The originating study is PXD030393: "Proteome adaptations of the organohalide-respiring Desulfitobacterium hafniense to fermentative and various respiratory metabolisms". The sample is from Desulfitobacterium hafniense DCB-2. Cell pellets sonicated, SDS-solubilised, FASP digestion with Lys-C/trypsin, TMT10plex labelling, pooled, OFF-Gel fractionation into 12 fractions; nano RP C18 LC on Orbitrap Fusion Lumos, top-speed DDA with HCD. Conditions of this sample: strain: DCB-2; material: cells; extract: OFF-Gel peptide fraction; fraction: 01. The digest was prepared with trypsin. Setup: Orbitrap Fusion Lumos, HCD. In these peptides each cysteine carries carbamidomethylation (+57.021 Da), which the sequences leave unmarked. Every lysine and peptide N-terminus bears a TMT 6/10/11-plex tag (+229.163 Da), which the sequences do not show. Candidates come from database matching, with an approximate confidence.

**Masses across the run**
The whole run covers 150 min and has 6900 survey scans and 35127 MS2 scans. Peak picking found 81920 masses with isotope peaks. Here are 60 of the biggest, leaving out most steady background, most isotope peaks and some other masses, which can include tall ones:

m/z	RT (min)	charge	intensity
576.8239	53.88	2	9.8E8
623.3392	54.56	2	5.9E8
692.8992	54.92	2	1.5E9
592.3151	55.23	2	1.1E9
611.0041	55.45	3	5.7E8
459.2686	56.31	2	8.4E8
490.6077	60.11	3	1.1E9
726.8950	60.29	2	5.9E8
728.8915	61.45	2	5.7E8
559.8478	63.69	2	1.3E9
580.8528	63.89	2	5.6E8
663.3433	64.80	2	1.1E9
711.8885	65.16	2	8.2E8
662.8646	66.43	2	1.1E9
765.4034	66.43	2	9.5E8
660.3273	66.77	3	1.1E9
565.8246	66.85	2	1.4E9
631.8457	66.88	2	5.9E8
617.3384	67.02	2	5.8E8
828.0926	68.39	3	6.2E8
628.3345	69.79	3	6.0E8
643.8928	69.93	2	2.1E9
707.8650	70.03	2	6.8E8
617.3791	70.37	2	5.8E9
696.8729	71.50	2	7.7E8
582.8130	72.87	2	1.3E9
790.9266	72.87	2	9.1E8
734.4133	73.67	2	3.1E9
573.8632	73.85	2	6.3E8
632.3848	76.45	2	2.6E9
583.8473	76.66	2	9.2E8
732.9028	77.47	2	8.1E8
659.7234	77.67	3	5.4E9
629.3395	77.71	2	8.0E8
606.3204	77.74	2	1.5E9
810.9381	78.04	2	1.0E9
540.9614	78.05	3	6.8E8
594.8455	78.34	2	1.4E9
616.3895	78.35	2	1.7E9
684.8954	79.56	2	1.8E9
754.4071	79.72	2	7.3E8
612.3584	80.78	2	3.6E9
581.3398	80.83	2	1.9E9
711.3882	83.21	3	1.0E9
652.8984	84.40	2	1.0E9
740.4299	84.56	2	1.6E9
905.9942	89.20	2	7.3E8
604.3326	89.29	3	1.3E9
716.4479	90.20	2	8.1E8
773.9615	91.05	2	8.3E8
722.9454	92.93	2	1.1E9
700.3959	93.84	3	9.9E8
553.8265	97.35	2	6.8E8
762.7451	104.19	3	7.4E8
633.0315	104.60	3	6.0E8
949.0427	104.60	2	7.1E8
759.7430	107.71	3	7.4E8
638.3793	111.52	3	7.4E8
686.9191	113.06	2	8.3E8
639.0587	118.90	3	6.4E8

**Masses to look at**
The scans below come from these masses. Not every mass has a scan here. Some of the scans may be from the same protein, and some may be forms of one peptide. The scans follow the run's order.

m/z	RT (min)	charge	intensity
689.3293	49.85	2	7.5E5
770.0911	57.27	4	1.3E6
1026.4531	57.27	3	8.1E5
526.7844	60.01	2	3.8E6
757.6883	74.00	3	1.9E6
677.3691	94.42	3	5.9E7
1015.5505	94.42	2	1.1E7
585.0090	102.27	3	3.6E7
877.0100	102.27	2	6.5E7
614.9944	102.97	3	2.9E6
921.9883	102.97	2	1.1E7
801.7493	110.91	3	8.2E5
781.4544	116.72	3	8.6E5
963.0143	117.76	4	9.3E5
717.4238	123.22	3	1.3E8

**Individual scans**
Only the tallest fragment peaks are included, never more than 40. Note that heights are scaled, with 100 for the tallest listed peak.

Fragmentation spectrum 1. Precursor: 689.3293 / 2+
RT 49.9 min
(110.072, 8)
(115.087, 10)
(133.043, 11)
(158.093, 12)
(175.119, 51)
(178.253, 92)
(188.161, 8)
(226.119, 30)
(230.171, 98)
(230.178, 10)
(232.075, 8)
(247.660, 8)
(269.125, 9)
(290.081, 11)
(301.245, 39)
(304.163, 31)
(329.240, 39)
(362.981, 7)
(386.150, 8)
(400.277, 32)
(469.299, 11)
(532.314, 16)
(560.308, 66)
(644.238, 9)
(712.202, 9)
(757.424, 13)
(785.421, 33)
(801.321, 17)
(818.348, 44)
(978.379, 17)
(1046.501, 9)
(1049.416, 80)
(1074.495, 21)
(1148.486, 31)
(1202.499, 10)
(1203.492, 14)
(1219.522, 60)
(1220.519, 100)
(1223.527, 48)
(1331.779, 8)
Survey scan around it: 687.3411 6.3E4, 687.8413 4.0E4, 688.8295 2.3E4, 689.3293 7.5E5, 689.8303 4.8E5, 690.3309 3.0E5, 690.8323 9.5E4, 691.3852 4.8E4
Possible identities:
1) VACPQCEER (very strong, 99%)
Labelled peaks:
175.119 y_1
304.163 y_2
818.348 y_6
978.379 y_7
1049.416 y_8
329.240 b_1
400.277 b_2
560.308 b_3
785.421 b_5
1074.495 b_7
158.093 y_1-NH3
801.321 y_6-NH3
301.245 a_1
532.314 a_3
757.424 a_5
1046.501 a_7
226.119 internal PQ
232.075 internal AC
290.081 internal CE
386.150 internal CPQ
644.238 internal PQCEE
133.043 imm. C(cam)
230.171 tag ion

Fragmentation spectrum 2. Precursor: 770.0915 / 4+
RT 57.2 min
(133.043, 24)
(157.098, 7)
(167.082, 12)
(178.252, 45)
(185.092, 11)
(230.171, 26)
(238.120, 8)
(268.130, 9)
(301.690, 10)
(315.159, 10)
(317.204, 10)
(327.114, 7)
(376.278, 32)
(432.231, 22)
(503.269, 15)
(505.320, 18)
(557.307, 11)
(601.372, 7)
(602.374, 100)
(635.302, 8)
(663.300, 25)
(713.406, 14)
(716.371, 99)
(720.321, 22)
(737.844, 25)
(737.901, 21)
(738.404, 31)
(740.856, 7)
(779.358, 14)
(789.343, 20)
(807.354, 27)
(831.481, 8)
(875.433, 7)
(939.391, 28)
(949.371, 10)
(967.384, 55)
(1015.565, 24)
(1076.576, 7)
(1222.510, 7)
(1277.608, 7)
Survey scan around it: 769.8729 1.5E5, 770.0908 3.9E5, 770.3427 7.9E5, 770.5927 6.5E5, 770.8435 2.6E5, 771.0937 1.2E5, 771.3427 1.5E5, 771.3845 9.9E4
Possible identities:
1) SDACGSCPSASSCTTGSCPSTQPEK (very strong, 99%)
Labelled peaks:
376.278 y_1
505.320 y_2
602.374 y_3
301.690 y_3^2
831.481 y_5
1015.565 y_7
317.204 b_1
432.231 b_2
503.269 b_3
663.300 b_4
720.321 b_5
807.354 b_6
967.384 b_7
1222.510 b_10
713.406 y_4-NH3
789.343 b_6-H2O
949.371 b_7-H2O
635.302 a_4
779.358 a_6
939.391 a_7
157.098 internal PS-CO
167.082 internal PS-H2O
185.092 internal PS
133.043 imm. C(cam)
230.171 tag ion

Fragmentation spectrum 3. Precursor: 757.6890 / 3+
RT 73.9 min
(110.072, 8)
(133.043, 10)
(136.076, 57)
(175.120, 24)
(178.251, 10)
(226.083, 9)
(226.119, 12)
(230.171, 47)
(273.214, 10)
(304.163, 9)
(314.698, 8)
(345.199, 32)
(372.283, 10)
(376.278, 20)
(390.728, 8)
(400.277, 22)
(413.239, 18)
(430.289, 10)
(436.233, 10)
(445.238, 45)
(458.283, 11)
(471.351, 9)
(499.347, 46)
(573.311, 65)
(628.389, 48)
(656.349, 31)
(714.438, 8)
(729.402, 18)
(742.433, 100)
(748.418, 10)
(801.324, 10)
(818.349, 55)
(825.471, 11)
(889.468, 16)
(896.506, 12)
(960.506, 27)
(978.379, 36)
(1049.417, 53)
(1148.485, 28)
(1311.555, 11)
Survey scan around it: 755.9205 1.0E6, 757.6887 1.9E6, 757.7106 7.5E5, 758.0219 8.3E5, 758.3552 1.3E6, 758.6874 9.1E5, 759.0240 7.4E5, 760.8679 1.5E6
Against scan 1, the neutral mass is about 893.40 Da heavier. Shared peaks include scan 1's y_1, y_2, y_6, y_7 and y_8.
Possible identities:
1) GLVENM(+15.99)AYVACPQCEER (very strong, 99%)
Labelled peaks:
175.120 y_1
304.163 y_2
818.349 y_6
978.379 y_7
1049.417 y_8
1148.485 y_9
1311.555 y_10
400.277 b_2
499.347 b_3
628.389 b_4
742.433 b_5
889.468 b_6
960.506 b_7
801.324 y_6-NH3
825.471 b_6-CH4SO
896.506 b_7-CH4SO
372.283 a_2
471.351 a_3
714.438 a_5
226.119 internal PQ
133.043 imm. C(cam)
136.076 imm. Y
230.171 tag ion

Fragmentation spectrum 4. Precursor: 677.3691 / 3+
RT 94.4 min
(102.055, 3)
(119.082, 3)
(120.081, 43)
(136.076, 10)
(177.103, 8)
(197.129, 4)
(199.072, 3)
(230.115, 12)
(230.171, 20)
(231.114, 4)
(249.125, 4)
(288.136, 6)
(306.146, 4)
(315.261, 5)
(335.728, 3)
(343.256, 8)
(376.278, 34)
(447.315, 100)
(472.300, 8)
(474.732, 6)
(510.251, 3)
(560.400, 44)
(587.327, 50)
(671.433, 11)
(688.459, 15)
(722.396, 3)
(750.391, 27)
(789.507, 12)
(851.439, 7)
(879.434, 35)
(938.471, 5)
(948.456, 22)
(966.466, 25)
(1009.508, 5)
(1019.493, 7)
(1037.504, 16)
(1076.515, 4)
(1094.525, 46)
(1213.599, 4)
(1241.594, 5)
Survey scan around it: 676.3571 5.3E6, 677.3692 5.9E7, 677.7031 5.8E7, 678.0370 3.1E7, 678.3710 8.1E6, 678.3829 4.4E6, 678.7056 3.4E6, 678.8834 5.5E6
Possible identities:
1) IEDYESAGFTQIAK (very strong, 99%)
Labelled peaks:
376.278 y_1
447.315 y_2
560.400 y_3
688.459 y_4
789.507 y_5
722.396 y_11^2
343.256 b_1
472.300 b_2
587.327 b_3
750.391 b_4
879.434 b_5
966.466 b_6
1037.504 b_7
1094.525 b_8
1241.594 b_9
671.433 y_4-NH3
948.456 b_6-H2O
1019.493 b_7-H2O
1076.515 b_8-H2O
315.261 a_1
851.439 a_5
938.471 a_6
1009.508 a_7
1213.599 a_9
230.115 internal TQ
231.114 internal FT-H2O
249.125 internal FT
288.136 internal GFT-H2O
306.146 internal GFT
102.055 imm. E
120.081 imm. F
136.076 imm. Y
230.171 tag ion

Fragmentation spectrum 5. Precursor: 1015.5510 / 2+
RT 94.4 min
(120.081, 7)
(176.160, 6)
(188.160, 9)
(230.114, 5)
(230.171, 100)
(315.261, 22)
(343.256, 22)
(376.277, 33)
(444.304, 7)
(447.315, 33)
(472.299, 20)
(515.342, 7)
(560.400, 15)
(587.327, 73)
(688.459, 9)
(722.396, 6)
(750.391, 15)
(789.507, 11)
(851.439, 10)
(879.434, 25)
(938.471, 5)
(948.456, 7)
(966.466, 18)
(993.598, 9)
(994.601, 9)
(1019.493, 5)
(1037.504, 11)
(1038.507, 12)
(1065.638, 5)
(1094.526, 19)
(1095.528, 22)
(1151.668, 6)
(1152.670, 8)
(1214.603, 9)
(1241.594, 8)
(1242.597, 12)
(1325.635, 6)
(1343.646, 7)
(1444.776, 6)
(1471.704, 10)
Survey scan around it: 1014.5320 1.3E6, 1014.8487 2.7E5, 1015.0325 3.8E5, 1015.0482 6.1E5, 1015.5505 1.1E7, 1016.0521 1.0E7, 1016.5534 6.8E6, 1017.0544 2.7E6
Same neutral mass as scan 4, at another charge and at about the same time. The peaks in common include that scan's b_8, b_9, y_1, y_2, y_3, y_4, y_5 and y_11^2.
Possible identities:
1) IEDYESAGFTQIAK (very strong, 99%)
Labelled peaks:
376.277 y_1
447.315 y_2
560.400 y_3
688.459 y_4
789.507 y_5
993.598 y_7
1151.668 y_9
722.396 y_11^2
343.256 b_1
472.299 b_2
587.327 b_3
750.391 b_4
879.434 b_5
966.466 b_6
1037.504 b_7
1094.526 b_8
1241.594 b_9
948.456 b_6-H2O
1019.493 b_7-H2O
315.261 a_1
444.304 a_2
851.439 a_5
938.471 a_6
230.114 internal TQ
120.081 imm. F
230.171 tag ion
994.601 y_7 13C
1038.507 b_7 13C
1095.528 b_8 13C
1152.670 y_9 13C
1242.597 b_9 13C

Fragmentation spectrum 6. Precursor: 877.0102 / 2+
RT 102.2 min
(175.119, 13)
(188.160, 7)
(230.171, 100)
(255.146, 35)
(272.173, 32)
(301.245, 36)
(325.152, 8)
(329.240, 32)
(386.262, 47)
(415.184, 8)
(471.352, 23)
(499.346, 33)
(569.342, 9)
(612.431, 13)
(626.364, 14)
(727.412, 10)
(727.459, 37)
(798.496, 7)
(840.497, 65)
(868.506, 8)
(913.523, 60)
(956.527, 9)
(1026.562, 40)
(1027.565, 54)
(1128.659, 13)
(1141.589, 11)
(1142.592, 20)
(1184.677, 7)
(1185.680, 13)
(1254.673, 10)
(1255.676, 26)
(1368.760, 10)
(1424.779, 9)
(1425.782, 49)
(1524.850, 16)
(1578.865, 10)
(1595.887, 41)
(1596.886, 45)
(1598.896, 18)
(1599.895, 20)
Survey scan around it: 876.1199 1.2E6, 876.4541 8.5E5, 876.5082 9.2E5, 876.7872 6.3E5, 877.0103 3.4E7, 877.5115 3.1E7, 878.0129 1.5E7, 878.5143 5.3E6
Possible identities:
1) VGILDADITGPSIPR (very strong, 99%)
Labelled peaks:
175.119 y_1
272.173 y_2
569.342 y_5
626.364 y_6
727.412 y_7
840.497 y_8
1026.562 y_10
1141.589 y_11
1254.673 y_12
1424.779 y_14
329.240 b_1
386.262 b_2
499.346 b_3
612.431 b_4
727.459 b_5
798.496 b_6
913.523 b_7
1184.677 b_10
1368.760 b_12
255.146 y_2-NH3
301.245 a_1
471.352 a_3
415.184 internal LDAD
230.171 tag ion

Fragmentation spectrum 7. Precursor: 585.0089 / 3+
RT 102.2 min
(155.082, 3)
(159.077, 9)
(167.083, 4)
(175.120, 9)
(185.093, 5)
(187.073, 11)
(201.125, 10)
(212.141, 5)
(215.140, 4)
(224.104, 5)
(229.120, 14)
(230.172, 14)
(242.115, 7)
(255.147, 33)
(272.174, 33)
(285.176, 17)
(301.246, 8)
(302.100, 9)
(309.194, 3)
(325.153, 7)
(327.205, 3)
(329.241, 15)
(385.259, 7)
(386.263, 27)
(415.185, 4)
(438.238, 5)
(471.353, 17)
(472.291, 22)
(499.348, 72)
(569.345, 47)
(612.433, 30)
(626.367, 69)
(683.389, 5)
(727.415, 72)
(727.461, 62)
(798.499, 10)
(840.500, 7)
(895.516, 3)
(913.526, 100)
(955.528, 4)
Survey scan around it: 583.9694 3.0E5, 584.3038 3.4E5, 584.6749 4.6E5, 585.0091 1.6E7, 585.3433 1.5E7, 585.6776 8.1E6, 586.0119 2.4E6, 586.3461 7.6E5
Same neutral mass as scan 6, at another charge and at about the same time. The peaks in common include that scan's b_6, b_7, y_1, y_2, y_5, y_6, y_7 and y_8.
Possible identities:
1) VGILDADITGPSIPR (very strong, 99%)
Labelled peaks:
175.120 y_1
272.174 y_2
385.259 y_3
472.291 y_4
569.345 y_5
285.176 y_5^2
626.367 y_6
727.415 y_7
840.500 y_8
955.528 y_9
329.241 b_1
386.263 b_2
499.348 b_3
612.433 b_4
727.461 b_5
798.499 b_6
913.526 b_7
255.147 y_2-NH3
895.516 b_7-H2O
301.246 a_1
471.353 a_3
155.082 internal GP
159.077 internal TG
167.083 internal PS-H2O
185.093 internal PS
187.073 internal DA
201.125 internal SI
215.140 internal IT
224.104 internal GPS-H2O
229.120 internal LD
242.115 internal GPS
302.100 internal DAD
415.185 internal LDAD
230.172 tag ion

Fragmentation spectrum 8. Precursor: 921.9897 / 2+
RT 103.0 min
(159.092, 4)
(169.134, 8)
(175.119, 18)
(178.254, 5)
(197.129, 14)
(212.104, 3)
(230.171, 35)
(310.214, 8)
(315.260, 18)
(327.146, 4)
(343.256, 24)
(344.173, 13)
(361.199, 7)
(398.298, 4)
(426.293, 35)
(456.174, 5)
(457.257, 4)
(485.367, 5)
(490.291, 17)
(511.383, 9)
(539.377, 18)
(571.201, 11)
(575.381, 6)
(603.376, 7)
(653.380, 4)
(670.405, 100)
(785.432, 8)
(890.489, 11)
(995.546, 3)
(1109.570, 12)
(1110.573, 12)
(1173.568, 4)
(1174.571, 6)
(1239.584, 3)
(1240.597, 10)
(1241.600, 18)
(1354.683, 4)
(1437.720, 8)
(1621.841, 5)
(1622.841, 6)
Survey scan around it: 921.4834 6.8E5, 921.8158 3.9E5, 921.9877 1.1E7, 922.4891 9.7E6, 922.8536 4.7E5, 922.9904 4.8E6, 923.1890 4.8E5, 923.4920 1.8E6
Possible identities:
1) LM(+15.99)IPNEDDPVIWR (very strong, 99%)
Labelled peaks:
175.119 y_1
361.199 y_2
670.405 y_5
785.432 y_6
1240.597 y_10
343.256 b_1
490.291 b_2
603.376 b_3
1173.568 b_8
344.173 y_2-NH3
457.257 y_3-NH3
653.380 y_5-NH3
426.293 b_2-CH4SO
539.377 b_3-CH4SO
1109.570 b_8-CH4SO
315.260 a_1
575.381 a_3
169.134 internal PV-CO
197.129 internal PV
212.104 internal PN
310.214 internal PVI
456.174 internal PNED
571.201 internal PNEDD
159.092 imm. W
230.171 tag ion
1110.573 b_8-CH4SO 13C
1174.571 b_8 13C

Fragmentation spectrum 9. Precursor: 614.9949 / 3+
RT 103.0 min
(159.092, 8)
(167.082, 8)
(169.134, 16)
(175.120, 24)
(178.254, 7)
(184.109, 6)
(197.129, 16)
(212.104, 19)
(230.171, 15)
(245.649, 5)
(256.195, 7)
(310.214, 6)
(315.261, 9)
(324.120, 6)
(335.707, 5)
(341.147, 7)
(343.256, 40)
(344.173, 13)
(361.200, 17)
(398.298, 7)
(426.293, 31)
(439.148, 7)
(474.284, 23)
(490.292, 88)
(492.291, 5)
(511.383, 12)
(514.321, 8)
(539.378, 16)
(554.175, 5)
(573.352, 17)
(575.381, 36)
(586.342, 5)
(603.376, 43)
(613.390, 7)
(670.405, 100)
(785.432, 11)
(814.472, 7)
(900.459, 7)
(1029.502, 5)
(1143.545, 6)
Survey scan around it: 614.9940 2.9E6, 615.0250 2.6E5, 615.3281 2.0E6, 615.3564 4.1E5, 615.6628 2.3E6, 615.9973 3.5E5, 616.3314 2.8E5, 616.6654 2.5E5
Same neutral mass as scan 8, in a different charge state and at about the same time. The peaks in common include that scan's b_1, b_2, b_3, y_1, y_2, y_5 and y_6.
Possible identities:
1) LM(+15.99)IPNEDDPVIWR (very strong, 99%)
Labelled peaks:
175.120 y_1
361.200 y_2
474.284 y_3
573.352 y_4
670.405 y_5
335.707 y_5^2
785.432 y_6
900.459 y_7
1029.502 y_8
1143.545 y_9
343.256 b_1
490.292 b_2
603.376 b_3
814.472 b_5
344.173 y_2-NH3
426.293 b_2-CH4SO
539.378 b_3-CH4SO
315.261 a_1
575.381 a_3
169.134 internal PV-CO
184.109 internal PN-CO
197.129 internal PV
212.104 internal PN
310.214 internal PVI
341.147 internal PNE
159.092 imm. W
230.171 tag ion

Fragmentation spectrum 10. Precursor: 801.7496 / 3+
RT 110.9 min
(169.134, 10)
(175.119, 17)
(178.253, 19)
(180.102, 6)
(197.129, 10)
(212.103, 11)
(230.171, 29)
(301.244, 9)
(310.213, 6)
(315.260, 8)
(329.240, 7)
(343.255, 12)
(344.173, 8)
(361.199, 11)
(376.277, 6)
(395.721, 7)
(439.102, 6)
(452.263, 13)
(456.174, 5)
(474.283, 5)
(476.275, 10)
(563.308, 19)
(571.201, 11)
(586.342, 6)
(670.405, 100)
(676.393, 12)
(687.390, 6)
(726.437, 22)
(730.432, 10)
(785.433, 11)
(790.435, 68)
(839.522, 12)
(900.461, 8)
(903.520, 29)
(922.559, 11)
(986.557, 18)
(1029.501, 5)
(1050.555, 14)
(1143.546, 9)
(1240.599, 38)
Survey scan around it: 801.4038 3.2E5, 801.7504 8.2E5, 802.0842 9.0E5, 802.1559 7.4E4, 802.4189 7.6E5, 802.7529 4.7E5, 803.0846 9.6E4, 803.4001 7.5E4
Against scan 8, this peptide measures about 560.26 Da heavier. The peaks in common include that scan's y_1, y_2, y_5, y_6 and y_10. Shifted by that mass: that scan's b_1 to 903.520 (b_6 here), b_2 to 1050.555 (b_7 here).
Possible identities:
1) VM(+15.99)SLNLM(+15.99)IPNEDDPVIWR (very strong, 99%)
Labelled peaks:
175.119 y_1
361.199 y_2
474.283 y_3
670.405 y_5
785.433 y_6
900.461 y_7
1029.501 y_8
1143.546 y_9
1240.599 y_10
329.240 b_1
476.275 b_2
563.308 b_3
676.393 b_4
790.435 b_5
903.520 b_6
1050.555 b_7
344.173 y_2-NH3
726.437 b_5-CH4SO
839.522 b_6-CH4SO
986.557 b_7-CH4SO
301.244 a_1
169.134 internal PV-CO
197.129 internal PV
212.103 internal PN
310.213 internal PVI
456.174 internal PNED
571.201 internal PNEDD
230.171 tag ion

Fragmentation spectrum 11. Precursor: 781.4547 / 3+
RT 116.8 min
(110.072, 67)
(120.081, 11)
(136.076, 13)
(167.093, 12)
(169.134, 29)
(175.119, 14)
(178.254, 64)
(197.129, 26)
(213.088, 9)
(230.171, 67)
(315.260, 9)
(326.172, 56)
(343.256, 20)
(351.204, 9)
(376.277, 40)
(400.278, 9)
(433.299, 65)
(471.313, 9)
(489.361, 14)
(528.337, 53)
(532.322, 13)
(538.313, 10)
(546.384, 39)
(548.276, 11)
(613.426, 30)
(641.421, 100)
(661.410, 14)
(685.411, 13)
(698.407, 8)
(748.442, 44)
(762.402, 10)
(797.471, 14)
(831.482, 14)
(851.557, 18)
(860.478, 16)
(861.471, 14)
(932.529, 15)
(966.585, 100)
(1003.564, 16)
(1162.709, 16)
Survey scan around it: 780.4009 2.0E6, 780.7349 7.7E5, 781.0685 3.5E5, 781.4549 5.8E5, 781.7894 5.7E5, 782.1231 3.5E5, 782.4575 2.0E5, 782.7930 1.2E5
Possible identities:
1) LGQLPIDPVLATM(+15.99)SDLGK (very strong, 99%)
Labelled peaks:
376.277 y_1
433.299 y_2
546.384 y_3
661.410 y_4
748.442 y_5
343.256 b_1
400.278 b_2
528.337 b_3
641.421 b_4
851.557 b_6
966.585 b_7
1162.709 b_9
831.482 y_6-CH4SO
932.529 y_7-CH4SO
1003.564 y_8-CH4SO
315.260 a_1
613.426 a_4
169.134 internal PV-CO
197.129 internal PV
213.088 internal DP
326.172 internal PID
230.171 tag ion

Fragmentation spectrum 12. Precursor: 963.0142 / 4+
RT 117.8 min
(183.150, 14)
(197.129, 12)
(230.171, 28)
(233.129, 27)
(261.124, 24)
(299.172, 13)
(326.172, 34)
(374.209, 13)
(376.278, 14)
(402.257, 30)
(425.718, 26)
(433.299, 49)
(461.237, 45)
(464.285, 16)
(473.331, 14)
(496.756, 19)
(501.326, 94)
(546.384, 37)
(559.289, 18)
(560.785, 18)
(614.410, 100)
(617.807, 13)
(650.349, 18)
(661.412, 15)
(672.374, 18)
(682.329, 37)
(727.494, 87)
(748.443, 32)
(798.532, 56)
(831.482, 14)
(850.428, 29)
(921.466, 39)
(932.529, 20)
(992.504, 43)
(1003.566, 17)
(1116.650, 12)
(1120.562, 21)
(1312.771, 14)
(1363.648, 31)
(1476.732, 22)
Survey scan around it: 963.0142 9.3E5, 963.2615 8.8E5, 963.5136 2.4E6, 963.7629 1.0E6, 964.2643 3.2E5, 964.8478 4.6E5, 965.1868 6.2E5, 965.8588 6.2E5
Relative to scan 11, this peptide measures about 1506.69 Da heavier. Recurring here: that scan's y_1, y_2, y_3, y_4 and y_5.
Possible identities:
1) PHGEAEAAQNEIPYLGQLPIDPVLATM(+15.99)SDLGK (weak, 60%)
2) PHGEAEAAQNEIPYLGQLPIDP(+15.99)VLATMSDLGK (very weak, 10%)
3) PHGEAEAAQNEIP(+15.99)YLGQLPIDPVLATMSDLGK (very weak, 10%)
4) PHGEAEAAQNEIPYLGQLP(+15.99)IDPVLATMSDLGK (very weak, 10%)
Localization is not certain.
Labelled peaks for the first candidate:
376.278 y_1
433.299 y_2
546.384 y_3
661.412 y_4
748.443 y_5
464.285 b_2
650.349 b_4
850.428 b_6
425.718 b_6^2
921.466 b_7
461.237 b_7^2
992.504 b_8
496.756 b_8^2
1120.562 b_9
560.785 b_9^2
617.807 b_10^2
1363.648 b_11
682.329 b_11^2
1476.732 b_12
831.482 y_6-CH4SO
932.529 y_7-CH4SO
1003.566 y_8-CH4SO
1116.650 y_9-CH4SO
1312.771 y_11-CH4SO
197.129 internal PV
233.129 internal PY-CO
261.124 internal PY
299.172 internal LGQ
326.172 internal PID
374.209 internal IPY
559.289 internal PYLGQ
672.374 internal PYLGQL
230.171 tag ion

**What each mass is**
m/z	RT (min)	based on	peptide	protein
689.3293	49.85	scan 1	VACPQCEER	Iron-sulfur cluster carrier protein (B8G011)
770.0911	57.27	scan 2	SDACGSCPSASSCTTGSCPSTQPEK	Iron-sulfur cluster carrier protein (B8G011)
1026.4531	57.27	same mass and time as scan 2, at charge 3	SDACGSCPSASSCTTGSCPSTQPEK	Iron-sulfur cluster carrier protein (B8G011)
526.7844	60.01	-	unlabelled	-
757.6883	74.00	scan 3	GLVENM(+15.99)AYVACPQCEER	Iron-sulfur cluster carrier protein (B8G011)
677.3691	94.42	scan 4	IEDYESAGFTQIAK	Iron-sulfur cluster carrier protein (B8G011)
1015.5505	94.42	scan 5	IEDYESAGFTQIAK	Iron-sulfur cluster carrier protein (B8G011)
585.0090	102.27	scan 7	VGILDADITGPSIPR	Iron-sulfur cluster carrier protein (B8G011)
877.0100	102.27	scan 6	VGILDADITGPSIPR	Iron-sulfur cluster carrier protein (B8G011)
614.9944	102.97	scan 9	LM(+15.99)IPNEDDPVIWR	Iron-sulfur cluster carrier protein (B8G011)
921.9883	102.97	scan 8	LM(+15.99)IPNEDDPVIWR	Iron-sulfur cluster carrier protein (B8G011)
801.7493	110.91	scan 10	VM(+15.99)SLNLM(+15.99)IPNEDDPVIWR	Iron-sulfur cluster carrier protein (B8G011)
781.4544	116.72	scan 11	LGQLPIDPVLATM(+15.99)SDLGK	Iron-sulfur cluster carrier protein (B8G011)
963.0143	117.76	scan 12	PHGEAEAAQNEIPYLGQLPIDPVLATM(+15.99)SDLGK (site uncertain)	Iron-sulfur cluster carrier protein (B8G011)
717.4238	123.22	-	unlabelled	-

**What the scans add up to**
- Scans 1, 2, 3, 4, 5, 6, 7, 8, 9, 10, 11 and 12: 9 peptides of Iron-sulfur cluster carrier protein (Dhaf_3049, B8G011). These scans cover residues 2-26, 68-82, 108-125, 202-218 and 225-270 of its 281 residues.